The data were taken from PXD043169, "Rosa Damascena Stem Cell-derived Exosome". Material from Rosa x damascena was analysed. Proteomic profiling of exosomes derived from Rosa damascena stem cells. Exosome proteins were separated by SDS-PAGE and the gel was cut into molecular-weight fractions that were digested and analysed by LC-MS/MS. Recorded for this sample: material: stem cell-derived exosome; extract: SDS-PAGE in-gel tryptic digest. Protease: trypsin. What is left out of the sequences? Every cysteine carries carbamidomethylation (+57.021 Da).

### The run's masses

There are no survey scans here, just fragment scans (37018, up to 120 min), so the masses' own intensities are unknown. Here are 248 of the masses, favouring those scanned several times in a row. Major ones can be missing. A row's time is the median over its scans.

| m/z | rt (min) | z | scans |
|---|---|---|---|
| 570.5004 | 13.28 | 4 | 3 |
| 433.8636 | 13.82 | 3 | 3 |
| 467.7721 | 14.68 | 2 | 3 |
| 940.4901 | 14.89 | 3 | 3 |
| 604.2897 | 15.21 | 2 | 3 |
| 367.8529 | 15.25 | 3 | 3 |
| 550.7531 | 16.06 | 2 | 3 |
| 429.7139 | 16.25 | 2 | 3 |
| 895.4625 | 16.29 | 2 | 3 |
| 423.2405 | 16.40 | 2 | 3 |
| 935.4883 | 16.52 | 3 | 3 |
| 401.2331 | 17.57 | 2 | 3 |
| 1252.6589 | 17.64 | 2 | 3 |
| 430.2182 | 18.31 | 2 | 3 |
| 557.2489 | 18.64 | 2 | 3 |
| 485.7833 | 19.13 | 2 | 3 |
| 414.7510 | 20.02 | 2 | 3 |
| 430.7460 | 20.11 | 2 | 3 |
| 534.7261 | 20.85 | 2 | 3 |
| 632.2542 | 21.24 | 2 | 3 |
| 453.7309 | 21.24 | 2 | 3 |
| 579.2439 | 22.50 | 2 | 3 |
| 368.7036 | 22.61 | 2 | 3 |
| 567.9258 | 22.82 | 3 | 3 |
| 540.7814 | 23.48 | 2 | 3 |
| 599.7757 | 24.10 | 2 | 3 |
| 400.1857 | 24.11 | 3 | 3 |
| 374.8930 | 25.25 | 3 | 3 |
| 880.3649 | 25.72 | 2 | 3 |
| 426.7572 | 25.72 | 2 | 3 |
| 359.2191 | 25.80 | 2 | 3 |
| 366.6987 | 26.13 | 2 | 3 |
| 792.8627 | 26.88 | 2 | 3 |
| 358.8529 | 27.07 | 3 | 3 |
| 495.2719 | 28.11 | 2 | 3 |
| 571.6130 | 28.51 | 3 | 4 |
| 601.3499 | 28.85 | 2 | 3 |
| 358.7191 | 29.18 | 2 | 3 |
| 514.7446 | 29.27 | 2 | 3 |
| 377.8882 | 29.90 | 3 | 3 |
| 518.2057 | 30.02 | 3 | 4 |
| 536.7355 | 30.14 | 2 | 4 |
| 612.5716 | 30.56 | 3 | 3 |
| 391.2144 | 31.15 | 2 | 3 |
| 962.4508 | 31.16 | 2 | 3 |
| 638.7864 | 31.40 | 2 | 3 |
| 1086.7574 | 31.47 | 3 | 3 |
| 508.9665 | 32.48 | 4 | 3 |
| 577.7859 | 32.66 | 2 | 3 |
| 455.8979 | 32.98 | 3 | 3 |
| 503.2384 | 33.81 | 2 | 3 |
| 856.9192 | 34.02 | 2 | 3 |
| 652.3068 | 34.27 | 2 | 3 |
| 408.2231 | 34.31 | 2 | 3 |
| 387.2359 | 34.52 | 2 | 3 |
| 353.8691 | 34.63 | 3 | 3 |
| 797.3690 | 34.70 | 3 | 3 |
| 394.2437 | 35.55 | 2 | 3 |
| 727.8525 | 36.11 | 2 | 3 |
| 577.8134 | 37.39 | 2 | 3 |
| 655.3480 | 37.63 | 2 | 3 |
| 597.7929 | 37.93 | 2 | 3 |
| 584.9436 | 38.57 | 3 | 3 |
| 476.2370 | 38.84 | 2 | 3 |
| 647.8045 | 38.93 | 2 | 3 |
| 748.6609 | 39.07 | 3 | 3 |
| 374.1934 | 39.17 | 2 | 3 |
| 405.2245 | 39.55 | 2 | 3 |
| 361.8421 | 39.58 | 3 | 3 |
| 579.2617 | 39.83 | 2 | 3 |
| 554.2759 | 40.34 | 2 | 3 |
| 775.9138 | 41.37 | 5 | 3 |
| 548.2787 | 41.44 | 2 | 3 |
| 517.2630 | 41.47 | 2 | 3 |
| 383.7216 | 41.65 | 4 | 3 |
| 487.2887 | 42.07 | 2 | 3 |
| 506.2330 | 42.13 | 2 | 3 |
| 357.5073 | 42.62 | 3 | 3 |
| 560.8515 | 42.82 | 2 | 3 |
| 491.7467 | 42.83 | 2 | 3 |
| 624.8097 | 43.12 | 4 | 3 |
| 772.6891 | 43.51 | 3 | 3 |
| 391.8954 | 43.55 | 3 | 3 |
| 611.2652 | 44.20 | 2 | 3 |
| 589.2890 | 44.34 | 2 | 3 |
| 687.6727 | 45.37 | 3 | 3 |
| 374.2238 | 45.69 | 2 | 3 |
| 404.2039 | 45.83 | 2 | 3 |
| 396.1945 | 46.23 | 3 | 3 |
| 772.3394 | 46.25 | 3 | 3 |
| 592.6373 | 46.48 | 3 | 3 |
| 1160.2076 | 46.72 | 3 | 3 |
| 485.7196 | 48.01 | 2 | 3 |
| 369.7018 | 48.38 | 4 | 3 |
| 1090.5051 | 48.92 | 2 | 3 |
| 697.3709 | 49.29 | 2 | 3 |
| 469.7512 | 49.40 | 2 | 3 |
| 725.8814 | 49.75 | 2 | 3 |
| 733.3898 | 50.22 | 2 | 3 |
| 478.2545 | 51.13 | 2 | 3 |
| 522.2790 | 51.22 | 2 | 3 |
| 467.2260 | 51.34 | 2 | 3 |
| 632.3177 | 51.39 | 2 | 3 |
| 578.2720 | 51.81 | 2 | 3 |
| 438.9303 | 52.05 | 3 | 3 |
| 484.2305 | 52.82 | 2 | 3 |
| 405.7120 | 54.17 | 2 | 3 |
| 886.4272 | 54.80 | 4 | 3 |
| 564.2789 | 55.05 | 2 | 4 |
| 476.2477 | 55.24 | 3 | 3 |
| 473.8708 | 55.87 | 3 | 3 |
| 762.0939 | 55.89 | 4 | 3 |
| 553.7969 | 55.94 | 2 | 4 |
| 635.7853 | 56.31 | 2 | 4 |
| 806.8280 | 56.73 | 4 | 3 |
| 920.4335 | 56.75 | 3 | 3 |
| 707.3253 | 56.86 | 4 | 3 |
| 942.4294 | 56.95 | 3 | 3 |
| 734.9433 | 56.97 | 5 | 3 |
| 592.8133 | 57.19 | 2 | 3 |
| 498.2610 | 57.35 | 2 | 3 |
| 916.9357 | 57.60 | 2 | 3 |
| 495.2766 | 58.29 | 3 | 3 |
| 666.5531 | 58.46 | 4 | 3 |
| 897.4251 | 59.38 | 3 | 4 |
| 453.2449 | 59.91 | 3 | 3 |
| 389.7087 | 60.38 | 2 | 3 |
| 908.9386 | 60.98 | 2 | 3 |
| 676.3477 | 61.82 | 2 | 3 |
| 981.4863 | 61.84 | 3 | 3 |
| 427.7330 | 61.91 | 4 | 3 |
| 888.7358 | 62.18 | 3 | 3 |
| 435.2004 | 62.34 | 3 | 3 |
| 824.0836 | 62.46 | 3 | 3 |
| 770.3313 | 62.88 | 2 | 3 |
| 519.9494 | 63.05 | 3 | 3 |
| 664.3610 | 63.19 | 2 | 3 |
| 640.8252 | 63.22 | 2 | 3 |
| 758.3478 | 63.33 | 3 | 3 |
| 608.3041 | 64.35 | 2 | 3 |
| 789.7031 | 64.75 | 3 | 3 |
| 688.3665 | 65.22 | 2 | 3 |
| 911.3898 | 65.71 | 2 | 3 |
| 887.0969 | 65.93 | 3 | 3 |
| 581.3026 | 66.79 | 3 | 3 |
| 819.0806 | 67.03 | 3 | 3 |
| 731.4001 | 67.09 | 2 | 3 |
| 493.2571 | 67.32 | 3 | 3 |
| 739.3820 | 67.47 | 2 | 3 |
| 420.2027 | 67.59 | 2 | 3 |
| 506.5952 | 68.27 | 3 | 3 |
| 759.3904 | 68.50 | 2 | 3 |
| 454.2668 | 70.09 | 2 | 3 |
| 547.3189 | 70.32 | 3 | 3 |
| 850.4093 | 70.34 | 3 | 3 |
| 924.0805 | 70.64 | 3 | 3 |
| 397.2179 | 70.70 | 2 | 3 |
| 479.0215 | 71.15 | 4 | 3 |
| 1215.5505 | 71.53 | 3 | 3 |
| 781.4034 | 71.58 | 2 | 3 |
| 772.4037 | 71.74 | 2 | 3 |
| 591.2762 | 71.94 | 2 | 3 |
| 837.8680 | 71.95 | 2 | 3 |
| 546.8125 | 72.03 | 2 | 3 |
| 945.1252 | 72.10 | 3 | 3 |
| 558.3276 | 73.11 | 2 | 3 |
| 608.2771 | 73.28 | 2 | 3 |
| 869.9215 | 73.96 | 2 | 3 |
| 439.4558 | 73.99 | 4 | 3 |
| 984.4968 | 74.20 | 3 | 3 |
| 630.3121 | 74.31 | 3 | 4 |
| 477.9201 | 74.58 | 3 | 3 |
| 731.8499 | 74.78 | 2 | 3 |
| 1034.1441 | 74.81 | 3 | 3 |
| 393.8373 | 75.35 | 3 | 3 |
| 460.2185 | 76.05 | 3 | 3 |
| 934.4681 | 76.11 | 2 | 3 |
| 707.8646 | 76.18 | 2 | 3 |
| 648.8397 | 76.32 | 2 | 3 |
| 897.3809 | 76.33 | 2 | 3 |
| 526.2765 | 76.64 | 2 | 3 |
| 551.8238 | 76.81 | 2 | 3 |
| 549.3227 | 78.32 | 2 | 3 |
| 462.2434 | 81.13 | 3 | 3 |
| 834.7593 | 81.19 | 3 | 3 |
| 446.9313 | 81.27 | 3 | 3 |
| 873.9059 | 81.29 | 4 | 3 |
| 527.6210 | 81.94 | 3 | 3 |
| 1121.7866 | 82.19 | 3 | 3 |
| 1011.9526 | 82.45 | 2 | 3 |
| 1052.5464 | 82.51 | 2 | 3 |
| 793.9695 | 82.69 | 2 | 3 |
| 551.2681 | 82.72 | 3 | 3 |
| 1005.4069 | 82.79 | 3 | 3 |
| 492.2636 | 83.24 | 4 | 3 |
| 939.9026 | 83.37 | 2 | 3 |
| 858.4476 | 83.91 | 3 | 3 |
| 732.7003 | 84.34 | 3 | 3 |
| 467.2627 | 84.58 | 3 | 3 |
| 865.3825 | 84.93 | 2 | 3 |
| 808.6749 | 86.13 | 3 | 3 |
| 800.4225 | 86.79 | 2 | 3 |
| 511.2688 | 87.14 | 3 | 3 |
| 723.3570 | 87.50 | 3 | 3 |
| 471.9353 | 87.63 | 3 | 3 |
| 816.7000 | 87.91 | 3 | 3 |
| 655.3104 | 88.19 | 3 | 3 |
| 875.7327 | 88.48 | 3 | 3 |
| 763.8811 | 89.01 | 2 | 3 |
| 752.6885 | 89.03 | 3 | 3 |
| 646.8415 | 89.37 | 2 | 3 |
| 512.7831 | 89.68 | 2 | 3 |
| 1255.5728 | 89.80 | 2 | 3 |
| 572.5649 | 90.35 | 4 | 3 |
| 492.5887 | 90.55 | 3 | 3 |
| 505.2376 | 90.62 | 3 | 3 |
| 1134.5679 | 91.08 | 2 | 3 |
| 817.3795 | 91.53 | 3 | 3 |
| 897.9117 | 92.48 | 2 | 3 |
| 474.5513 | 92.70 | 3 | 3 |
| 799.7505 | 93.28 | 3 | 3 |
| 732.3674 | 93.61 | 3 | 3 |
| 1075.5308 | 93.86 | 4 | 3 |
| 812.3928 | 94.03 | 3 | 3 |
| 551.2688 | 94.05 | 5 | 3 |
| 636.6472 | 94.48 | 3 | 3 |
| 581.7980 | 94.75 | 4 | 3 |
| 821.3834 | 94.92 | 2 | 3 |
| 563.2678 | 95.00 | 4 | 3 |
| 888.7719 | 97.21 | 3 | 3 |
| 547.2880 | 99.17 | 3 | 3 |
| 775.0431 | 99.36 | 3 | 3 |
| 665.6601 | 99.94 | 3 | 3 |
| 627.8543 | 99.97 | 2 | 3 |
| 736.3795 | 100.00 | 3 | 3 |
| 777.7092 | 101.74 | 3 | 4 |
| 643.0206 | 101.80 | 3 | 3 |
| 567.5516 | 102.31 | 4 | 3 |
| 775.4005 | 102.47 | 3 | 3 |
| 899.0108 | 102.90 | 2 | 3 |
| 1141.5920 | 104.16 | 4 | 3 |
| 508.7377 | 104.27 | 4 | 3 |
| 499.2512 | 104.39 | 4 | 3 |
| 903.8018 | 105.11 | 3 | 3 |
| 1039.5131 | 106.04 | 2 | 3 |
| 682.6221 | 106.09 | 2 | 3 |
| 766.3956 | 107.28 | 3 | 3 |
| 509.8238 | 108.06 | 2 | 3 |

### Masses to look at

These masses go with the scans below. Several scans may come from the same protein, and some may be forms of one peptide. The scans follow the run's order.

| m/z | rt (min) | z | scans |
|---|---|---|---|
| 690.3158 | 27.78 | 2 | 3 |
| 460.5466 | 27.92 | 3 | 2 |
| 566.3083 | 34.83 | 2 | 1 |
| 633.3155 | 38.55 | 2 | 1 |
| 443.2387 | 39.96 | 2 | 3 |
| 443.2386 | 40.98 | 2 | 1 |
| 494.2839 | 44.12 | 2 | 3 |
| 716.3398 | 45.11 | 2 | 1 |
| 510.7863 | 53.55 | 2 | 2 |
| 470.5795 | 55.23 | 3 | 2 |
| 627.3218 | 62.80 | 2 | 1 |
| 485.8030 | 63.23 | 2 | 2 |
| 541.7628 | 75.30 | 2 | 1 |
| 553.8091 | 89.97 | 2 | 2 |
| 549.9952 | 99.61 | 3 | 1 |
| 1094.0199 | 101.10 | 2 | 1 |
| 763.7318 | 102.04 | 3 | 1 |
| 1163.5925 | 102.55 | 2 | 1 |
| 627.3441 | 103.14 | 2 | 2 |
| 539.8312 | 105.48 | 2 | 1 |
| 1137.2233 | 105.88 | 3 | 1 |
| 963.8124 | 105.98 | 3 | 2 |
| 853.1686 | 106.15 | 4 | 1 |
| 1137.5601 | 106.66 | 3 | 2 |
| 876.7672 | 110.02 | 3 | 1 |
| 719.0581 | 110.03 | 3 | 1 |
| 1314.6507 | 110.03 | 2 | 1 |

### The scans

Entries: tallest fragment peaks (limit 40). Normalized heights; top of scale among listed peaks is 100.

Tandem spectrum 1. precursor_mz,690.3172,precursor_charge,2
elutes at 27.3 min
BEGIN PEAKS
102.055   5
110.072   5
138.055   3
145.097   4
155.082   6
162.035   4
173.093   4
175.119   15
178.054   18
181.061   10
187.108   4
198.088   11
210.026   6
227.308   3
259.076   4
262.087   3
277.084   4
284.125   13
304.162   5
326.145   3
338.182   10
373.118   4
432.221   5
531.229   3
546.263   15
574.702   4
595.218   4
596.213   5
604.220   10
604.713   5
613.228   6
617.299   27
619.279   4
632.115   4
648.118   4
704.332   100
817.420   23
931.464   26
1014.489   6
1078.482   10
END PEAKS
Putative peptide: ATEM[+15.9949]NLSANQER 99%
Source protein: Putative alpha-mannosidase (RchiOBHm_Chr2g0176471, A0A2P6S6P1, Rosa chinensis)
Assigned peaks: 175.119 y1; 304.162 y2; 432.221 y3; 546.263 y4; 617.299 y5; 704.332 y6; 817.420 y7; 931.464 y8; 1078.482 y9; 173.093 b2; 155.082 b2-H2O; 284.125 b3-H2O; 145.097 a2; 259.076 int EM[+15.9949]-H2O; 262.087 int M[+15.9949]N; 277.084 int EM[+15.9949]; 102.055 Imm-E

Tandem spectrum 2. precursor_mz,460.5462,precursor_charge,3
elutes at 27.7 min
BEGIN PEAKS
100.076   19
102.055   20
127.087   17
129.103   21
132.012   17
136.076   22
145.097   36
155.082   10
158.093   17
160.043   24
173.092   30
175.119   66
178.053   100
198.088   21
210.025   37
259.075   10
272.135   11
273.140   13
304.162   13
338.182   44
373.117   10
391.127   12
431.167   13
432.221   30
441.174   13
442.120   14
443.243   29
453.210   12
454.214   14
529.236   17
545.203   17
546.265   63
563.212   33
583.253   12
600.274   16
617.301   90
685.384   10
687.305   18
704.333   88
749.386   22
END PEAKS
The same neutral mass as scan 1, in a different charge state and at about the same time. Shared peaks include that scan's b2, y1, y2, y3, y4, y5 and y6.
Putative peptide: ATEM[+15.9949]NLSANQER 99%
Source protein: Putative alpha-mannosidase (RchiOBHm_Chr2g0176471, A0A2P6S6P1, Rosa chinensis)
Assigned peaks: 175.119 y1; 304.162 y2; 432.221 y3; 546.265 y4; 617.301 y5; 704.333 y6; 173.092 b2; 563.212 b5; 158.093 y1-NH3; 529.236 y4-NH3; 600.274 y5-NH3; 687.305 y6-NH3; 155.082 b2-H2O; 545.203 b5-H2O; 145.097 a2; 373.117 int EM[+15.9949]N-H2O; 391.127 int EM[+15.9949]N; 102.055 Imm-E

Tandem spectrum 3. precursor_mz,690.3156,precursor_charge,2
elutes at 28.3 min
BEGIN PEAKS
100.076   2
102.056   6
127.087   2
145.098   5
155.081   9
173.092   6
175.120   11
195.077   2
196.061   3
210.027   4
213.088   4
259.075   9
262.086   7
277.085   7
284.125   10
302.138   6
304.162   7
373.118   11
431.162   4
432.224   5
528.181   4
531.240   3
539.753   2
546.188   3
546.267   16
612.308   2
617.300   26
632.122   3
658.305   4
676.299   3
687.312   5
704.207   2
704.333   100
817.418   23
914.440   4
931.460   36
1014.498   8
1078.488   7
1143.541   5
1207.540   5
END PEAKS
Same neutral mass as scan 2, in a different charge state. The peaks in common include that scan's b2, y1, y2, y3, y4, y5 and y6.
Putative peptide: ATEM[+15.9949]NLSANQER 99%
Source protein: Putative alpha-mannosidase (RchiOBHm_Chr2g0176471, A0A2P6S6P1, Rosa chinensis)
Assigned peaks: 175.120 y1; 304.162 y2; 432.224 y3; 546.267 y4; 617.300 y5; 704.333 y6; 817.418 y7; 931.460 y8; 1078.488 y9; 539.753 y9++; 1207.540 y10; 173.092 b2; 302.138 b3; 676.299 b6; 687.312 y6-NH3; 914.440 y8-NH3; 1014.498 y9-CH4SO; 531.240 y9-NH3++; 1143.541 y10-CH4SO; 155.081 b2-H2O; 284.125 b3-H2O; 431.162 b4-H2O; 546.188 b5-NH3; 145.098 a2; 259.075 int EM[+15.9949]-H2O; 262.086 int M[+15.9949]N; 277.085 int EM[+15.9949]; 102.056 Imm-E

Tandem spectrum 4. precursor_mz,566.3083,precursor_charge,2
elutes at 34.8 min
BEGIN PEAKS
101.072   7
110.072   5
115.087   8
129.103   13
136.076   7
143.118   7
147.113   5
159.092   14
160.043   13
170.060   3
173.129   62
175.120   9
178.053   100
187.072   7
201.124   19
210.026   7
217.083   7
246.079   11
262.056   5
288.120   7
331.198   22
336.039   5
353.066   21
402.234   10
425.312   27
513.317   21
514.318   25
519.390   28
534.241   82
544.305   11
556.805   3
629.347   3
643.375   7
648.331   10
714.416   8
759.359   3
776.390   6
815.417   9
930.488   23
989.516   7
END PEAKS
Putative peptide: TVSEAVAAAPSK isolated at M+1 99%
Source protein: Pectinesterase (RchiOBHm_Chr2g0147881, A0A2P6RZ92, Rosa chinensis)
Assigned peaks: 147.113 y1; 331.198 y3; 402.234 y4; 544.305 y6; 643.375 y7; 714.416 y8; 930.488 y10; 201.124 b2; 129.103 y1-H2O; 173.129 a2; 556.805 precursor-H2O++; 288.120 int SEA

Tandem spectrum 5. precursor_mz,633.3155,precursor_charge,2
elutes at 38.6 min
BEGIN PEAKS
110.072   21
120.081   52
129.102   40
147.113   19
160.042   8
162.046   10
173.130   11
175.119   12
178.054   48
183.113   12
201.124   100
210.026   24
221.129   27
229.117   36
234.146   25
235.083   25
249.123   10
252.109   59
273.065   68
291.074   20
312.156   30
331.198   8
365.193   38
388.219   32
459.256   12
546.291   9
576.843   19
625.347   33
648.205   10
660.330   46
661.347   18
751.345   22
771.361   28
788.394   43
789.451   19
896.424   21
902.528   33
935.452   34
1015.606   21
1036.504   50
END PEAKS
Putative peptide: EVTFQNSAGPSK isolated at M+1 99%
Source protein: Pectinesterase (RchiOBHm_Chr2g0147881, A0A2P6RZ92, Rosa chinensis)
Assigned peaks: 147.113 y1; 234.146 y2; 331.198 y3; 388.219 y4; 459.256 y5; 546.291 y6; 660.330 y7; 788.394 y8; 935.452 y9; 1036.504 y10; 229.117 b2; 129.102 y1-H2O; 771.361 y8-NH3; 312.156 b3-H2O; 201.124 a2; 221.129 int TF-CO; 249.123 int TF; 120.081 Imm-F

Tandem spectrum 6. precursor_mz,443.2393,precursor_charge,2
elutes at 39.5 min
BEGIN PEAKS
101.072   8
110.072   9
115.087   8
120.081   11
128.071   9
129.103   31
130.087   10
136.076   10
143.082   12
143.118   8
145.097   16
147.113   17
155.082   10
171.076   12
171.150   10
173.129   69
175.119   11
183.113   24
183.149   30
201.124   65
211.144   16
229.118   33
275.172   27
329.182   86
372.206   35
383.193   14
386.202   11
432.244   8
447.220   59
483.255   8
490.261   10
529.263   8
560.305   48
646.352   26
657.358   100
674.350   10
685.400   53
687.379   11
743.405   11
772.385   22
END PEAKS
Putative peptide: IDPLGDGAK 99%
Source protein: Putative alpha-mannosidase (RchiOBHm_Chr2g0176471, A0A2P6S6P1, Rosa chinensis)
Assigned peaks: 147.113 y1; 275.172 y3; 447.220 y5; 560.305 y6; 657.358 y7; 329.182 y7++; 772.385 y8; 229.118 b2; 129.103 y1-H2O; 130.087 y1-NH3; 201.124 a2; 183.149 int PL-CO; 211.144 int PL; 383.193 int DPLG

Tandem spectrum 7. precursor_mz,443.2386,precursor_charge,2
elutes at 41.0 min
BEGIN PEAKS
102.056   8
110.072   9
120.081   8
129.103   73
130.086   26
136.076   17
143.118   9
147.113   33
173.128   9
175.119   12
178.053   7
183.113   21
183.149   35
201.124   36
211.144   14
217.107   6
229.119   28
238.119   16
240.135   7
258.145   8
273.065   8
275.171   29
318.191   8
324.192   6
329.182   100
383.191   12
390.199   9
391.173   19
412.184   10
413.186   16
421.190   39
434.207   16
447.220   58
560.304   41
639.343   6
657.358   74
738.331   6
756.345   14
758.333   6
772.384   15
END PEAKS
Same precursor as scan 6, but 2 min later. Shared peaks include that scan's b2, y1, y3, y5, y6, y7, y7++ and y8.
Putative peptide: IDPLGDGAK 99%
Source protein: Putative alpha-mannosidase (RchiOBHm_Chr2g0176471, A0A2P6S6P1, Rosa chinensis)
Assigned peaks: 147.113 y1; 275.171 y3; 390.199 y4; 447.220 y5; 560.304 y6; 657.358 y7; 329.182 y7++; 772.384 y8; 229.119 b2; 129.103 y1-H2O; 130.086 y1-NH3; 258.145 y3-NH3; 639.343 y7-H2O; 201.124 a2; 183.149 int PL-CO; 211.144 int PL; 383.191 int DPLG

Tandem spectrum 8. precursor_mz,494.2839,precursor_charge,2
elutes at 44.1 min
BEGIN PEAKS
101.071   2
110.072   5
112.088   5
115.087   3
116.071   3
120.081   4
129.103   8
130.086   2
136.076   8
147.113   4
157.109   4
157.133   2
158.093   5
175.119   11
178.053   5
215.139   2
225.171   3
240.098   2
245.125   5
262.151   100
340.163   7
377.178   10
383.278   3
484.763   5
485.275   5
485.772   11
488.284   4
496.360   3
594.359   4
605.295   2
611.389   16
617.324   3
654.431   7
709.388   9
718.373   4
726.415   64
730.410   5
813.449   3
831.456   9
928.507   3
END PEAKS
Putative peptide: RLLLDDSR 99%
Source protein: Putative alpha-mannosidase (RchiOBHm_Chr2g0176471, A0A2P6S6P1, Rosa chinensis)
Assigned peaks: 175.119 y1; 262.151 y2; 377.178 y3; 605.295 y5; 718.373 y6; 831.456 y7; 383.278 b3; 496.360 b4; 611.389 b5; 726.415 b6; 813.449 b7; 157.109 y1-H2O; 158.093 y1-NH3; 245.125 y2-NH3; 594.359 b5-NH3; 709.388 b6-NH3; 485.275 precursor-H2O++; 485.772 precursor-NH3++; 112.088 Imm-R-NH3

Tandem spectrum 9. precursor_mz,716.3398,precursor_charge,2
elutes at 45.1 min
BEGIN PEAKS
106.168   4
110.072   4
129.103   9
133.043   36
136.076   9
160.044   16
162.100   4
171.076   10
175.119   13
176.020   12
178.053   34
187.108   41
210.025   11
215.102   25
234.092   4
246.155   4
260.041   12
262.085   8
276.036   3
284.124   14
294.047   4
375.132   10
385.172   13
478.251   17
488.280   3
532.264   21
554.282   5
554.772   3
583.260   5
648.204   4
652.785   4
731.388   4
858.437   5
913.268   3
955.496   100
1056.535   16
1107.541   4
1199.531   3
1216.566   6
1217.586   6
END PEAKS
Putative peptide: DVCTPQNQELAR isolated at M+1 99%
Source protein: Putative glycosidase (RchiOBHm_Chr7g0225581, A0A2P6PE50, Rosa chinensis)
Assigned peaks: 175.119 y1; 246.155 y2; 488.280 y4; 858.437 y7; 955.496 y8; 478.251 y8++; 1056.535 y9; 1216.566 y10; 215.102 b2; 375.132 b3; 1199.531 y10-NH3; 187.108 a2; 234.092 int CT-CO; 262.085 int CT; 133.043 Imm-C(cam)

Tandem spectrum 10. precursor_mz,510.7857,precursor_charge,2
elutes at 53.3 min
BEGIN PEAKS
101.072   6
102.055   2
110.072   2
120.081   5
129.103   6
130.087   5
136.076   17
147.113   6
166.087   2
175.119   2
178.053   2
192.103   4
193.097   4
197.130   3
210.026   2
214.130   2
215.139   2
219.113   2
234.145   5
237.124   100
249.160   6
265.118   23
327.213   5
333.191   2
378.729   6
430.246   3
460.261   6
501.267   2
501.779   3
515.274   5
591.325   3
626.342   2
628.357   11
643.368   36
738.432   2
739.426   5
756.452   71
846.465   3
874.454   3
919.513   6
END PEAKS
Putative peptide: TYLGRPWK 99%
Source protein: Pectinesterase (RchiOBHm_Chr2g0147881, A0A2P6RZ92, Rosa chinensis)
Assigned peaks: 147.113 y1; 333.191 y2; 430.246 y3; 643.368 y5; 756.452 y6; 378.729 y6++; 919.513 y7; 460.261 y7++; 265.118 b2; 591.325 b5; 874.454 b7; 129.103 y1-H2O; 130.087 y1-NH3; 626.342 y5-NH3; 739.426 y6-NH3; 237.124 a2; 846.465 a7; 501.779 precursor-H2O++; 214.130 int GR; 327.213 int LGR; 136.076 Imm-Y

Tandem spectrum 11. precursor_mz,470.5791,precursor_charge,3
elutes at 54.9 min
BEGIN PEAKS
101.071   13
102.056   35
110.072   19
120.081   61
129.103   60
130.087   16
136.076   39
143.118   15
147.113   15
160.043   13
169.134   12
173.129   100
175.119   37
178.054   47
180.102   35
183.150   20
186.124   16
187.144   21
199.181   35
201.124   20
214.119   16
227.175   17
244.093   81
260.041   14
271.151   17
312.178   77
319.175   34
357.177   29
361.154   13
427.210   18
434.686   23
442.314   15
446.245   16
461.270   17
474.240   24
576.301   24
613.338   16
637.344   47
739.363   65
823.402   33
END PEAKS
Putative peptide: IM[+15.9949]NVIGEPIDHR 99%
Source protein: ATP synthase subunit beta (RchiOBHm_Chr4g0433891, A0A2P6R1E7, Rosa chinensis)
Assigned peaks: 175.119 y1; 312.178 y2; 427.210 y3; 637.344 y5; 319.175 y5++; 823.402 y7; 474.240 b4; 446.245 a4; 361.154 int M[+15.9949]NV; 102.056 Imm-E; 110.072 Imm-H

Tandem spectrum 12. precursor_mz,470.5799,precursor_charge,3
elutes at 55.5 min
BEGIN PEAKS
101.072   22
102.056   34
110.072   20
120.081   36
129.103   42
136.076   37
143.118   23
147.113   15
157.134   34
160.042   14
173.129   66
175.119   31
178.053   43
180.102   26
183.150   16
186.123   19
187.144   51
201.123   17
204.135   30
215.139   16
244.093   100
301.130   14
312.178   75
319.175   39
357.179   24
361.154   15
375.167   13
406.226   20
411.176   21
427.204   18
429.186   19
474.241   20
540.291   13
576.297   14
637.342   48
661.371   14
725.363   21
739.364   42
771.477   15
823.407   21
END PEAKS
The same precursor as scan 11. Shared peaks include that scan's b4, y1, y2, y3, y5, y5++ and y7.
Putative peptide: IM[+15.9949]NVIGEPIDHR 99%
Source protein: ATP synthase subunit beta (RchiOBHm_Chr4g0433891, A0A2P6R1E7, Rosa chinensis)
Assigned peaks: 175.119 y1; 312.178 y2; 427.204 y3; 540.291 y4; 637.342 y5; 319.175 y5++; 823.407 y7; 375.167 b3; 474.241 b4; 361.154 int M[+15.9949]NV; 102.056 Imm-E; 110.072 Imm-H

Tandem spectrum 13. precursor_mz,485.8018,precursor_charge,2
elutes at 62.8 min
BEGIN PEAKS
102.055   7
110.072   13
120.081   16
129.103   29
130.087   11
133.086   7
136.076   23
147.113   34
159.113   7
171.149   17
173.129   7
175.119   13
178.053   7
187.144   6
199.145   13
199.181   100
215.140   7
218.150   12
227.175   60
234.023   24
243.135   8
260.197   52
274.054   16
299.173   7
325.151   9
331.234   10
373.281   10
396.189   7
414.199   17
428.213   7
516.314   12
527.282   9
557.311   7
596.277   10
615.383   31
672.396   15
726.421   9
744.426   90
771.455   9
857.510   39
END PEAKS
Putative peptide: ILEVNALAK 99%
Source protein: 5-methyltetrahydropteroyltriglutamate--homocysteine S-methyltransferase (RchiOBHm_Chr3g0496511, A0A2P6RHI7, Rosa chinensis)
Assigned peaks: 147.113 y1; 218.150 y2; 331.234 y3; 516.314 y5; 615.383 y6; 744.426 y7; 857.510 y8; 227.175 b2; 129.103 y1-H2O; 130.087 y1-NH3; 726.421 y7-H2O; 199.181 a2; 215.140 int LE-CO; 243.135 int LE; 299.173 int NAL; 414.199 int EVNA; 102.055 Imm-E

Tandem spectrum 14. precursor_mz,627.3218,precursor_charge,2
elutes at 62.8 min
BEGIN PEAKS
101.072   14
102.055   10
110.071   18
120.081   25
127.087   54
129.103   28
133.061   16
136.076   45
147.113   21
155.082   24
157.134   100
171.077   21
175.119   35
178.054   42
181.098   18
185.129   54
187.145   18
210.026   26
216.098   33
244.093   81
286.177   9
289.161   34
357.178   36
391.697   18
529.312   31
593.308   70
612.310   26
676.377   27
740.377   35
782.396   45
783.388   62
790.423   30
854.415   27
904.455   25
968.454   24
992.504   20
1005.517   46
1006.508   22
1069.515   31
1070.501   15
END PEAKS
Putative peptide: AITNNFGTLM[+15.9949]R 99%
Source protein: Putative glycosidase (RchiOBHm_Chr7g0225581, A0A2P6PE50, Rosa chinensis)
Assigned peaks: 175.119 y1; 593.308 y5; 740.377 y6; 854.415 y7; 968.454 y8; 1069.515 y9; 185.129 b2; 286.177 b3; 529.312 y5-CH4SO; 676.377 y6-CH4SO; 790.423 y7-CH4SO; 1005.517 y9-CH4SO; 157.134 a2; 120.081 Imm-F

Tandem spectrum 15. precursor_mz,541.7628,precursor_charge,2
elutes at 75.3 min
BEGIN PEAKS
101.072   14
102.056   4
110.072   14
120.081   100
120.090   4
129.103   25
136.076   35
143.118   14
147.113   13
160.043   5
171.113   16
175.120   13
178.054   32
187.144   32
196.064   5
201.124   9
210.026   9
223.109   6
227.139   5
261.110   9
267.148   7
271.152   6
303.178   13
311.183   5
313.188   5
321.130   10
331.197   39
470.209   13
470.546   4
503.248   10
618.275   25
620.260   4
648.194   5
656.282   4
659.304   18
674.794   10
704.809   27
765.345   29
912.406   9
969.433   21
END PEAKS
Putative peptide: LGFFDGDPSK 99%
Source protein: Putative glycosidase (RchiOBHm_Chr7g0225581, A0A2P6PE50, Rosa chinensis)
Assigned peaks: 147.113 y1; 331.197 y3; 503.248 y5; 618.275 y6; 765.345 y7; 912.406 y8; 969.433 y9; 171.113 b2; 129.103 y1-H2O; 313.188 y3-H2O; 143.118 a2; 120.081 Imm-F

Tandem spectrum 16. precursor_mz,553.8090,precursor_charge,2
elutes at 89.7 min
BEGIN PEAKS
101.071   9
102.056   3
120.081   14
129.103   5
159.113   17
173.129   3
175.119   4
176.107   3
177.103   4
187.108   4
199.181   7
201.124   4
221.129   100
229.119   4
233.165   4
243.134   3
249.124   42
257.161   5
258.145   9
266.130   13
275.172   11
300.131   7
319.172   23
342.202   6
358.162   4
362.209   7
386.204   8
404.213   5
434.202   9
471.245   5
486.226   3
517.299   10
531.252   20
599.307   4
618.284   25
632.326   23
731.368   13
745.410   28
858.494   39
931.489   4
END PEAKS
Putative peptide: TFLIDLEQK 99%
Source protein: Putative alpha-mannosidase (RchiOBHm_Chr2g0176471, A0A2P6S6P1, Rosa chinensis)
Assigned peaks: 275.172 y2; 404.213 y3; 517.299 y4; 632.326 y5; 745.410 y6; 858.494 y7; 249.124 b2; 362.209 b3; 129.103 y1-H2O; 257.161 y2-H2O; 258.145 y2-NH3; 386.204 y3-H2O; 221.129 a2; 201.124 int ID-CO; 229.119 int ID; 243.134 int LE; 342.202 int LID; 358.162 int DLE; 471.245 int IDLE; 101.071 Imm-Q; 102.056 Imm-E; 120.081 Imm-F
Likely interfering peptide: SVNGQIESLISPDGSR (3+), giving 175.119 y1; 187.108 b2; 319.172 y3; 434.202 y4; 531.252 y5; 618.284 y6; 731.368 y7; 931.489 y9

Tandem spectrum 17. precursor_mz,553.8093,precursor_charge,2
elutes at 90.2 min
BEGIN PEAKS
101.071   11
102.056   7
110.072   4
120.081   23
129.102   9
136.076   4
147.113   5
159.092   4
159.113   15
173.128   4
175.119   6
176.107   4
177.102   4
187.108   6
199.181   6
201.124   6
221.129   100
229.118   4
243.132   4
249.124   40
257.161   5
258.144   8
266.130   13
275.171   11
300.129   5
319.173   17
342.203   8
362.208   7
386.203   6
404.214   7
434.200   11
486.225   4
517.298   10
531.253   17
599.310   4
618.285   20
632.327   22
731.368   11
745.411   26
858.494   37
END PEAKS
Same precursor as scan 16. The peaks in common include scan 16's b2, b3, y2, y3, y4, y5, y6 and y7.
Putative peptide: TFLIDLEQK 99%
Source protein: Putative alpha-mannosidase (RchiOBHm_Chr2g0176471, A0A2P6S6P1, Rosa chinensis)
Assigned peaks: 147.113 y1; 275.171 y2; 404.214 y3; 517.298 y4; 632.327 y5; 745.411 y6; 858.494 y7; 249.124 b2; 362.208 b3; 129.102 y1-H2O; 257.161 y2-H2O; 258.144 y2-NH3; 386.203 y3-H2O; 221.129 a2; 201.124 int ID-CO; 229.118 int ID; 243.132 int LE; 342.203 int LID; 101.071 Imm-Q; 102.056 Imm-E; 120.081 Imm-F

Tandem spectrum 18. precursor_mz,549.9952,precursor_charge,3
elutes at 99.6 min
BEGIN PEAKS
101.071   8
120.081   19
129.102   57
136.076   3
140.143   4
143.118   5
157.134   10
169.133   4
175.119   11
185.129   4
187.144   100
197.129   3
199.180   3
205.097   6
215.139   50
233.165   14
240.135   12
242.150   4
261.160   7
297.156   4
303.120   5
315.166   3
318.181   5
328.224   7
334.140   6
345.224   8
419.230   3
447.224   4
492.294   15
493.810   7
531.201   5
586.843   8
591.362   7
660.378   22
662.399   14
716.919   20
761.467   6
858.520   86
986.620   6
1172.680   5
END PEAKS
Putative peptide: TLLFGEKPVAVFGLR isolated at M+1 99%
Source protein: Glyceraldehyde-3-phosphate dehydrogenase (RchiOBHm_Chr4g0431271, A0A2P6R0M9, Rosa chinensis)
Assigned peaks: 175.119 y1; 345.224 y3; 492.294 y4; 591.362 y5; 662.399 y6; 761.467 y7; 858.520 y8; 986.620 y9; 493.810 y9++; 1172.680 y11; 586.843 y11++; 660.378 y12++; 716.919 y13++; 215.139 b2; 328.224 b3; 197.129 b2-H2O; 187.144 a2; 205.097 int FG; 233.165 int LF-CO; 261.160 int LF; 297.156 int GEK-H2O; 315.166 int GEK; 318.181 int LFG; 334.140 int FGE; 447.224 int LFGE; 120.081 Imm-F

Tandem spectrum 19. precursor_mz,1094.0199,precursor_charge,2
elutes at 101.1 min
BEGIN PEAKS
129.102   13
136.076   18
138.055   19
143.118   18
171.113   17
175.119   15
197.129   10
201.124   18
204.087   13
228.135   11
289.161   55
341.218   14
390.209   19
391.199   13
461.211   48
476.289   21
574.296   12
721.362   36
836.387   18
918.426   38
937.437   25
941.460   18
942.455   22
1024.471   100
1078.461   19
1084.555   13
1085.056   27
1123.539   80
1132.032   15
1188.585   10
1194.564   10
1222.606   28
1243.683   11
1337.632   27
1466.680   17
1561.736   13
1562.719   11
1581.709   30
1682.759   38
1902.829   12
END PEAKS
Putative peptide: GILGYTDEDVVSTDFIGDNR isolated at M+1 99%
Source protein: Glyceraldehyde-3-phosphate dehydrogenase (RchiOBHm_Chr4g0431271, A0A2P6R0M9, Rosa chinensis)
Assigned peaks: 175.119 y1; 289.161 y2; 461.211 y4; 574.296 y5; 721.362 y6; 836.387 y7; 937.437 y8; 1024.471 y9; 1123.539 y10; 1222.606 y11; 1337.632 y12; 1466.680 y13; 1581.709 y14; 1682.759 y15; 1902.829 y17; 171.113 b2; 341.218 b4; 143.118 a2; 136.076 Imm-Y

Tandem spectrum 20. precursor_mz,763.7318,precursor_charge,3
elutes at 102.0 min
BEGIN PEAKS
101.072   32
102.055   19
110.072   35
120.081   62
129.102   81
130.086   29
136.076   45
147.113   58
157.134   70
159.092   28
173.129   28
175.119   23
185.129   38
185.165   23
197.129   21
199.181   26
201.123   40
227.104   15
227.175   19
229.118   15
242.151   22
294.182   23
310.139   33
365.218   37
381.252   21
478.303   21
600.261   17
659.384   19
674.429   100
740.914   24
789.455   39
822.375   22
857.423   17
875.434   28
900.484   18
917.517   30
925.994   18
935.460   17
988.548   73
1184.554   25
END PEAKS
Putative peptide: AIGFDGLNSPETVAQDPVIAFK 99%
Source protein: chitinase (RchiOBHm_Chr4g0406221, A0A2P6QU94, Rosa chinensis)
Assigned peaks: 147.113 y1; 294.182 y2; 365.218 y3; 478.303 y4; 674.429 y6; 789.455 y7; 917.517 y8; 988.548 y9; 185.129 b2; 242.151 b3; 875.434 b9; 129.102 y1-H2O; 130.086 y1-NH3; 900.484 y8-NH3; 857.423 b9-H2O; 1184.554 b12-H2O; 157.134 a2; 173.129 int TV-CO; 197.129 int PV; 201.123 int TV; 227.104 int PE; 381.252 int PVIA; 101.072 Imm-Q; 102.055 Imm-E; 120.081 Imm-F

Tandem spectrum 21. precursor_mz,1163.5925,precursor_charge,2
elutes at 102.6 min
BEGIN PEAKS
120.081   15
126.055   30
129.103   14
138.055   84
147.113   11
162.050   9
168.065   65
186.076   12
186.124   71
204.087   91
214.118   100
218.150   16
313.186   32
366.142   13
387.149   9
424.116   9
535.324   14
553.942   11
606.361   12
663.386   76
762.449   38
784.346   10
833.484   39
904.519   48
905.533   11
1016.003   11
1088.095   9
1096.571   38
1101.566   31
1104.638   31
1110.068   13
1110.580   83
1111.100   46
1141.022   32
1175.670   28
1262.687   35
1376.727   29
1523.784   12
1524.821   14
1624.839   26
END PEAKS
Putative peptide: NVVDGDTTFNSATVAAVGAGFLAK isolated at M+1 99%
Source protein: Pectinesterase (RchiOBHm_Chr2g0147881, A0A2P6RZ92, Rosa chinensis)
Assigned peaks: 147.113 y1; 218.150 y2; 535.324 y5; 606.361 y6; 663.386 y7; 762.449 y8; 833.484 y9; 904.519 y10; 1104.638 y12; 1175.670 y13; 1262.687 y14; 1376.727 y15; 1624.839 y17; 214.118 b2; 313.186 b3; 129.103 y1-H2O; 784.346 b8-H2O; 186.124 a2; 387.149 int VDGD; 120.081 Imm-F

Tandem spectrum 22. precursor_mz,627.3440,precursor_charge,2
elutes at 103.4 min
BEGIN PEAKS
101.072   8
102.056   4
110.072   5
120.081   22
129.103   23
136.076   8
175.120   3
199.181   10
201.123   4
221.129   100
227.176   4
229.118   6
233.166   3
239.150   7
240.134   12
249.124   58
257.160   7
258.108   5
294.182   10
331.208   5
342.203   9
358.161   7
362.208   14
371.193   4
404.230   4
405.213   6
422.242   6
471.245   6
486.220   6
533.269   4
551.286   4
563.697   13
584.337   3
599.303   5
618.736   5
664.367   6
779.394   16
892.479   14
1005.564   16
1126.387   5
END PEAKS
Against scan 17, this peptide measures about 147.07 Da heavier. Shared peaks include that scan's b2 and b3. Shifted by that mass: that scan's y1 to 294.182 (y2 here), y2 to 422.242 (y3 here), y3 to 551.286 (y4 here), y4 to 664.367 (y5 here), y5 to 779.394 (y6 here).
Putative peptide: TFLIDLEQKF 99%
Source protein: Putative alpha-mannosidase (RchiOBHm_Chr2g0176471, A0A2P6S6P1, Rosa chinensis)
Assigned peaks: 294.182 y2; 422.242 y3; 551.286 y4; 664.367 y5; 779.394 y6; 892.479 y7; 1005.564 y8; 249.124 b2; 362.208 b3; 404.230 y3-H2O; 405.213 y3-NH3; 533.269 y4-H2O; 221.129 a2; 199.181 int LI-CO; 201.123 int ID-CO; 227.176 int LI; 229.118 int ID; 257.160 int QK; 258.108 int EQ; 342.203 int LID; 358.161 int DLE; 371.193 int LEQ; 471.245 int IDLE; 486.220 int DLEQ; 101.072 Imm-Q; 102.056 Imm-E; 120.081 Imm-F

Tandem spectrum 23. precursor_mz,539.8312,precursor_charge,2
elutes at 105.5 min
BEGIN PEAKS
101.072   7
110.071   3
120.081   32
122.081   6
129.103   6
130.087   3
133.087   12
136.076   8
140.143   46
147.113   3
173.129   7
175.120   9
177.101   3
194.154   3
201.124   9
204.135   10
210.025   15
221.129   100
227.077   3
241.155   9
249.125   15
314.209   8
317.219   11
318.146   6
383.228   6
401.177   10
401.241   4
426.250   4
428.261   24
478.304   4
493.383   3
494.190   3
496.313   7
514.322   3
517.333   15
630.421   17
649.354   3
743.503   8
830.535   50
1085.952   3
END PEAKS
Putative peptide: TFSLLSLLGK 99%
Source protein: 5-methyltetrahydropteroyltriglutamate--homocysteine S-methyltransferase (RchiOBHm_Chr3g0496511, A0A2P6RHI7, Rosa chinensis)
Assigned peaks: 147.113 y1; 204.135 y2; 317.219 y3; 517.333 y5; 630.421 y6; 743.503 y7; 830.535 y8; 249.125 b2; 649.354 b6; 129.103 y1-H2O; 130.087 y1-NH3; 318.146 b3-H2O; 221.129 a2; 173.129 int SL-CO; 201.124 int SL; 314.209 int SLL; 401.241 int SLLS; 120.081 Imm-F

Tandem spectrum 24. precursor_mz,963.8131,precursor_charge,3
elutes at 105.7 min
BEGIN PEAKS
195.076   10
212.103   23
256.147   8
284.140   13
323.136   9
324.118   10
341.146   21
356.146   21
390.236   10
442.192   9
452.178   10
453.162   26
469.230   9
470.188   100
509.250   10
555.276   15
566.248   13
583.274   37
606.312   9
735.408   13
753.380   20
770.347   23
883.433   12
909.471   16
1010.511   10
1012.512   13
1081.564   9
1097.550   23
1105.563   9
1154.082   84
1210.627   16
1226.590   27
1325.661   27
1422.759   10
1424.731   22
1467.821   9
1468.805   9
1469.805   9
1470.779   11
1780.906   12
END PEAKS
Putative peptide: NPEEIPWGSVGADIVVESTGVFTDKDK 99%
Source protein: Glyceraldehyde-3-phosphate dehydrogenase (RchiOBHm_Chr4g0431271, A0A2P6R0M9, Rosa chinensis)
Assigned peaks: 390.236 y3; 606.312 y5; 753.380 y6; 909.471 y8; 1010.511 y9; 1097.550 y10; 1226.590 y11; 1325.661 y12; 1424.731 y13; 1780.906 y17; 1012.512 y20++; 1105.563 y21++; 1154.082 y22++; 1210.627 y23++; 212.103 b2; 341.146 b3; 470.188 b4; 583.274 b5; 195.076 b2-NH3; 323.136 b3-H2O; 324.118 b3-NH3; 452.178 b4-H2O; 453.162 b4-NH3; 566.248 b5-NH3; 442.192 a4; 555.276 a5; 256.147 int PW-CO; 284.140 int PW; 356.146 int PEE; 469.230 int PEEI

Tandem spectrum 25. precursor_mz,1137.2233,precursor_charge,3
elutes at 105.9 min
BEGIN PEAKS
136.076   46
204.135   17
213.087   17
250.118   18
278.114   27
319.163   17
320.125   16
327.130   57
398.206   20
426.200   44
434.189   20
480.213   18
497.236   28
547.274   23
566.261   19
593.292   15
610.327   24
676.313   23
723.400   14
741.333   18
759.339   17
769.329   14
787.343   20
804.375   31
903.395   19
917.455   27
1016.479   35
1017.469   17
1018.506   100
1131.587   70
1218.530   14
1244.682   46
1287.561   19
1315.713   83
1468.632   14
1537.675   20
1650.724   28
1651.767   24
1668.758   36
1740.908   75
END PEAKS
Putative peptide: NSHATTFSGIDSSYSLPDNVALITLQELDDGK isolated at M+1 99%
Source protein: Putative alpha-mannosidase (RchiOBHm_Chr2g0176471, A0A2P6S6P1, Rosa chinensis)
Assigned peaks: 204.135 y2; 319.163 y3; 434.189 y4; 547.274 y5; 676.313 y6; 804.375 y7; 917.455 y8; 1018.506 y9; 1131.587 y10; 1244.682 y11; 1315.713 y12; 1740.908 y16; 759.339 b7; 903.395 b9; 1016.479 b10; 566.261 b11++; 1218.530 b12; 1468.632 b14; 1668.758 b16; 787.343 y7-NH3; 741.333 b7-H2O; 1287.561 b13-H2O; 1537.675 b15-H2O; 769.329 b15-H2O++; 1650.724 b16-H2O; 213.087 int PD; 327.130 int PDN; 426.200 int PDNV; 497.236 int PDNVA; 136.076 Imm-Y

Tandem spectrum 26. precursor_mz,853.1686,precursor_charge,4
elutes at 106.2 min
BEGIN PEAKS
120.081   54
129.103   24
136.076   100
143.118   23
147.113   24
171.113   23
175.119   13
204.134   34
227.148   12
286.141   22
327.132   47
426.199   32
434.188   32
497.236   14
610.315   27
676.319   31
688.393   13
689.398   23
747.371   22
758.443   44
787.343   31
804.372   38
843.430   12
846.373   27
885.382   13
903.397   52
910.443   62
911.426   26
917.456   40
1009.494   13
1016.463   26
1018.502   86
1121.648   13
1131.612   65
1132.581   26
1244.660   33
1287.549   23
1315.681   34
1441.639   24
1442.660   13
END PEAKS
Putative peptide: NSHATTFSGIDSSYSLPDNVALITLQELDDGK isolated at M+1 85%
Source protein: Putative alpha-mannosidase (RchiOBHm_Chr2g0176471, A0A2P6S6P1, Rosa chinensis)
Assigned peaks: 147.113 y1; 204.134 y2; 434.188 y4; 676.319 y6; 804.372 y7; 917.456 y8; 1018.502 y9; 1244.660 y11; 846.373 b8; 903.397 b9; 1016.463 b10; 129.103 y1-H2O; 787.343 y7-NH3; 885.382 b9-H2O; 1287.549 b13-H2O; 143.118 int GI-CO; 171.113 int GI; 286.141 int GID; 327.132 int PDN; 426.199 int PDNV; 497.236 int PDNVA; 610.315 int PDNVAL; 120.081 Imm-F; 136.076 Imm-Y

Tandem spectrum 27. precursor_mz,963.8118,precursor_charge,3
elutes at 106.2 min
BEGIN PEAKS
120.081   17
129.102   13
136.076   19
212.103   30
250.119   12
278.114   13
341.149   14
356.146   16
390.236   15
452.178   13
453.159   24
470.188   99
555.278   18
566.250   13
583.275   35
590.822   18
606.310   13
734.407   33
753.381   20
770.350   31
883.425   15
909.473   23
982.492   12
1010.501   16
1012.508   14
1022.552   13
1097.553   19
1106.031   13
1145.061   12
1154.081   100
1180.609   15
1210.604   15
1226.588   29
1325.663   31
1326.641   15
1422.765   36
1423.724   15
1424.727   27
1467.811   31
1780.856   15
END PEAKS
The same precursor as scan 24. Shared peaks include that scan's y9, y10, y11, y12, y13, y20++, y22++ and y23++.
Putative peptide: NPEEIPWGSVGADIVVESTGVFTDKDK 99%
Source protein: Glyceraldehyde-3-phosphate dehydrogenase (RchiOBHm_Chr4g0431271, A0A2P6R0M9, Rosa chinensis)
Assigned peaks: 390.236 y3; 606.310 y5; 753.381 y6; 909.473 y8; 1010.501 y9; 1097.553 y10; 1226.588 y11; 1325.663 y12; 1424.727 y13; 1012.508 y20++; 1154.081 y22++; 1210.604 y23++; 212.103 b2; 341.149 b3; 470.188 b4; 583.275 b5; 129.102 y1-H2O; 1145.061 y22-H2O++; 452.178 b4-H2O; 453.159 b4-NH3; 566.250 b5-NH3; 555.278 a5; 356.146 int PEE; 120.081 Imm-F

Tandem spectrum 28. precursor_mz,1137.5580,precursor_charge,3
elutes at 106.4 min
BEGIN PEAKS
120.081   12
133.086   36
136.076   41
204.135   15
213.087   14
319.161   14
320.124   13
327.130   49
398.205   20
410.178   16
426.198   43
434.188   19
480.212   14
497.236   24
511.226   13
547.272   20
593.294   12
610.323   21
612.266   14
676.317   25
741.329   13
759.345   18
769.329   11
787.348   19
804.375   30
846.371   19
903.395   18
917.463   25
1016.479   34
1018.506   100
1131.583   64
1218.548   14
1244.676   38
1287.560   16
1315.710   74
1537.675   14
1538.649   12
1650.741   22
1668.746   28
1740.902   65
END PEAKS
Putative peptide: NSHATTFSGIDSSYSLPDNVALITLQELDDGK isolated at M+2 99%
Source protein: Putative alpha-mannosidase (RchiOBHm_Chr2g0176471, A0A2P6S6P1, Rosa chinensis)
Assigned peaks: 204.135 y2; 319.161 y3; 434.188 y4; 547.272 y5; 676.317 y6; 804.375 y7; 917.463 y8; 1018.506 y9; 1131.583 y10; 1244.676 y11; 1315.710 y12; 1740.902 y16; 410.178 b4; 511.226 b5; 612.266 b6; 759.345 b7; 846.371 b8; 903.395 b9; 1016.479 b10; 1218.548 b12; 1668.746 b16; 787.348 y7-NH3; 741.329 b7-H2O; 1287.560 b13-H2O; 1538.649 b15-NH3; 769.329 b15-H2O++; 1650.741 b16-H2O; 213.087 int PD; 327.130 int PDN; 426.198 int PDNV; 497.236 int PDNVA; 610.323 int PDNVAL; 120.081 Imm-F; 136.076 Imm-Y

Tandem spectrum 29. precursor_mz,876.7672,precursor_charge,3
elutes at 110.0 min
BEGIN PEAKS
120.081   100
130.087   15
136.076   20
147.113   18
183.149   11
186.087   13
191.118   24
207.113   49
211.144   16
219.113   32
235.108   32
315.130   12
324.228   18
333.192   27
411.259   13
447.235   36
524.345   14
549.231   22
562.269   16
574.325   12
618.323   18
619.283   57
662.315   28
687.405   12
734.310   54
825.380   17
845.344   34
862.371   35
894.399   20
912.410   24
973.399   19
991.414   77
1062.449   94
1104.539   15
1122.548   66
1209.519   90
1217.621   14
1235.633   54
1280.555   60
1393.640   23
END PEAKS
Putative peptide: SFGQEIYSPLLLAFAEQDGDNWK 90%
Source protein: Putative alpha-mannosidase (RchiOBHm_Chr2g0176471, A0A2P6S6P1, Rosa chinensis)
Assigned peaks: 147.113 y1; 333.192 y2; 447.235 y3; 619.283 y5; 734.310 y6; 862.371 y7; 991.414 y8; 1062.449 y9; 1209.519 y10; 1280.555 y11; 1393.640 y12; 235.108 b2; 549.231 b5; 662.315 b6; 825.380 b7; 912.410 b8; 1122.548 b10; 1235.633 b11; 130.087 y1-NH3; 845.344 y7-NH3; 973.399 y8-H2O; 894.399 b8-H2O; 1104.539 b10-H2O; 1217.621 b11-H2O; 207.113 a2; 183.149 int PL-CO; 186.087 int GQ; 191.118 int AF-CO; 211.144 int PL; 219.113 int AF; 315.130 int GQE; 324.228 int PLL; 411.259 int SPLL; 120.081 Imm-F; 136.076 Imm-Y

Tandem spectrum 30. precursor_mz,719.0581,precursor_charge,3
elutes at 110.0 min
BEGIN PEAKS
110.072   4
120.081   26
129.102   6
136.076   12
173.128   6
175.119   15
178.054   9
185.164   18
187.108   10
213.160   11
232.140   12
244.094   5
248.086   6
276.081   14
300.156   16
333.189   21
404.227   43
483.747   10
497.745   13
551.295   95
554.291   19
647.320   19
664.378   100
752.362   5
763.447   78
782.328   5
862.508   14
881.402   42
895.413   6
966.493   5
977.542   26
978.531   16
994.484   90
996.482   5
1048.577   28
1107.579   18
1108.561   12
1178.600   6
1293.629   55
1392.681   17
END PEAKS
Putative peptide: VITDHGEELIADVVLFATGR 90%
Source protein: Glutathione reductase (RchiOBHm_Chr4g0385881, A0A2P6QP15, Rosa chinensis)
Assigned peaks: 175.119 y1; 232.140 y2; 333.189 y3; 404.227 y4; 551.295 y5; 664.378 y6; 763.447 y7; 862.508 y8; 977.542 y9; 1048.577 y10; 213.160 b2; 752.362 b7; 881.402 b8; 994.484 b9; 497.745 b9++; 1107.579 b10; 554.291 b10++; 1178.600 b11; 1293.629 b12; 647.320 b12++; 185.164 a2; 966.493 a9; 300.156 int IAD; 110.072 Imm-H; 120.081 Imm-F

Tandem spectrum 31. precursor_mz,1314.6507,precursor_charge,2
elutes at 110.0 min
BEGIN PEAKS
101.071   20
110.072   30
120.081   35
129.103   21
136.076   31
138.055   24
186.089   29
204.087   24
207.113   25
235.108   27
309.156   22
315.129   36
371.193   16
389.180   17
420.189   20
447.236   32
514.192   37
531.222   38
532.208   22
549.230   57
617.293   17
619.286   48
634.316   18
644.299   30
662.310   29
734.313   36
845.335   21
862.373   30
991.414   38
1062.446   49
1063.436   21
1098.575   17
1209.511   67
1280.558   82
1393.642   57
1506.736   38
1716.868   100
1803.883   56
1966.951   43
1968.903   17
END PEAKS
The same neutral mass as scan 29, in a different charge state and at about the same time. Recurring here: scan 29's y5, y6, y7, y8, y9, y10, y11 and y12.
Putative peptide: SFGQEIYSPLLLAFAEQDGDNWK 90%
Source protein: Putative alpha-mannosidase (RchiOBHm_Chr2g0176471, A0A2P6S6P1, Rosa chinensis)
Assigned peaks: 447.236 y3; 619.286 y5; 734.313 y6; 862.373 y7; 991.414 y8; 1062.446 y9; 1209.511 y10; 1280.558 y11; 1393.642 y12; 1506.736 y13; 1716.868 y15; 1803.883 y16; 1966.951 y17; 235.108 b2; 420.189 b4; 549.230 b5; 662.310 b6; 129.103 y1-H2O; 845.335 y7-NH3; 531.222 b5-H2O; 532.208 b5-NH3; 644.299 b6-H2O; 207.113 a2; 186.089 int GQ; 315.129 int GQE; 371.193 int QEI; 101.071 Imm-Q; 120.081 Imm-F; 136.076 Imm-Y

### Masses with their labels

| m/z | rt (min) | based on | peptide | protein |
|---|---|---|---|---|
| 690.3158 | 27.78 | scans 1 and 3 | ATEM[+15.9949]NLSANQER | Putative alpha-mannosidase (A0A2P6S6P1) |
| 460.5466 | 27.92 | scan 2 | ATEM[+15.9949]NLSANQER | Putative alpha-mannosidase (A0A2P6S6P1) |
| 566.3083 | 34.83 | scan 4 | TVSEAVAAAPSK isolated at M+1 | Pectinesterase (A0A2P6RZ92) |
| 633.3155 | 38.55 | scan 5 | EVTFQNSAGPSK isolated at M+1 | Pectinesterase (A0A2P6RZ92) |
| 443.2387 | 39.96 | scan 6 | IDPLGDGAK | Putative alpha-mannosidase (A0A2P6S6P1) |
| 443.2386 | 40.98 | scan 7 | IDPLGDGAK | Putative alpha-mannosidase (A0A2P6S6P1) |
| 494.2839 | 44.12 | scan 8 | RLLLDDSR | Putative alpha-mannosidase (A0A2P6S6P1) |
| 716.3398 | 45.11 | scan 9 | DVCTPQNQELAR isolated at M+1 | Putative glycosidase (A0A2P6PE50) |
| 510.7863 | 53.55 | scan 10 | TYLGRPWK | Pectinesterase (A0A2P6RZ92) |
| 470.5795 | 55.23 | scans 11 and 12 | IM[+15.9949]NVIGEPIDHR | ATP synthase subunit beta (A0A2P6R1E7) |
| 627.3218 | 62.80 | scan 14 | AITNNFGTLM[+15.9949]R | Putative glycosidase (A0A2P6PE50) |
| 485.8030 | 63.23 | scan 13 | ILEVNALAK | 5-methyltetrahydropteroyltriglutamate--homocysteine S-methyltransferase (A0A2P6RHI7) |
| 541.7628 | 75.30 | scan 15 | LGFFDGDPSK | Putative glycosidase (A0A2P6PE50) |
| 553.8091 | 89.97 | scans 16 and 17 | TFLIDLEQK | Putative alpha-mannosidase (A0A2P6S6P1) |
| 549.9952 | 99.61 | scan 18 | TLLFGEKPVAVFGLR isolated at M+1 | Glyceraldehyde-3-phosphate dehydrogenase (A0A2P6R0M9) |
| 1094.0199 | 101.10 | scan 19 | GILGYTDEDVVSTDFIGDNR isolated at M+1 | Glyceraldehyde-3-phosphate dehydrogenase (A0A2P6R0M9) |
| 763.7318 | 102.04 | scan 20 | AIGFDGLNSPETVAQDPVIAFK | chitinase (A0A2P6QU94) |
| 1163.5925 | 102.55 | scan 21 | NVVDGDTTFNSATVAAVGAGFLAK isolated at M+1 | Pectinesterase (A0A2P6RZ92) |
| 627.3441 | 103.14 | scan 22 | TFLIDLEQKF | Putative alpha-mannosidase (A0A2P6S6P1) |
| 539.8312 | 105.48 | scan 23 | TFSLLSLLGK | 5-methyltetrahydropteroyltriglutamate--homocysteine S-methyltransferase (A0A2P6RHI7) |
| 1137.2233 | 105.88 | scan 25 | NSHATTFSGIDSSYSLPDNVALITLQELDDGK isolated at M+1 | Putative alpha-mannosidase (A0A2P6S6P1) |
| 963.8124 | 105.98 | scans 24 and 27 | NPEEIPWGSVGADIVVESTGVFTDKDK | Glyceraldehyde-3-phosphate dehydrogenase (A0A2P6R0M9) |
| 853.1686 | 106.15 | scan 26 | NSHATTFSGIDSSYSLPDNVALITLQELDDGK isolated at M+1 | Putative alpha-mannosidase (A0A2P6S6P1) |
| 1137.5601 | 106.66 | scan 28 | NSHATTFSGIDSSYSLPDNVALITLQELDDGK isolated at M+2 | Putative alpha-mannosidase (A0A2P6S6P1) |
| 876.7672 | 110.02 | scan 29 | SFGQEIYSPLLLAFAEQDGDNWK | Putative alpha-mannosidase (A0A2P6S6P1) |
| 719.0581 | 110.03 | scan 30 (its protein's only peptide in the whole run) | VITDHGEELIADVVLFATGR | Glutathione reductase (A0A2P6QP15) (rests on one peptide) |
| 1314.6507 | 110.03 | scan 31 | SFGQEIYSPLLLAFAEQDGDNWK | Putative alpha-mannosidase (A0A2P6S6P1) |

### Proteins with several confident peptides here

- Scans 1, 2, 3, 6, 7, 8, 16, 17, 22, 25, 26, 28, 29 and 31: 7 peptides of Putative alpha-mannosidase (RchiOBHm_Chr2g0176471, A0A2P6S6P1, Rosa chinensis). These scans cover residues 381-388, 417-425, 429-483, 520-531 and 575-584 of its 597 residues.
- Scans 4, 5, 10 and 21: 4 peptides of Pectinesterase (RchiOBHm_Chr2g0147881, A0A2P6RZ92, Rosa chinensis). These scans cover residues 281-292, 336-371 and 481-488 of its 579 residues.
- Scans 9, 14 and 15: 3 peptides of Putative glycosidase (RchiOBHm_Chr7g0225581, A0A2P6PE50, Rosa chinensis). These scans cover residues 365-385 and 395-406 of its 778 residues.
- Scans 13 and 23: 2 peptides of 5-methyltetrahydropteroyltriglutamate--homocysteine S-methyltransferase (RchiOBHm_Chr3g0496511, A0A2P6RHI7, Rosa chinensis). These scans cover residues 174-183 and 358-366 of its 765 residues.
- Scans 18, 19, 24 and 27: 3 peptides of Glyceraldehyde-3-phosphate dehydrogenase (RchiOBHm_Chr4g0431271, A0A2P6R0M9, Rosa chinensis). These scans cover residues 68-109 and 274-293 of its 336 residues.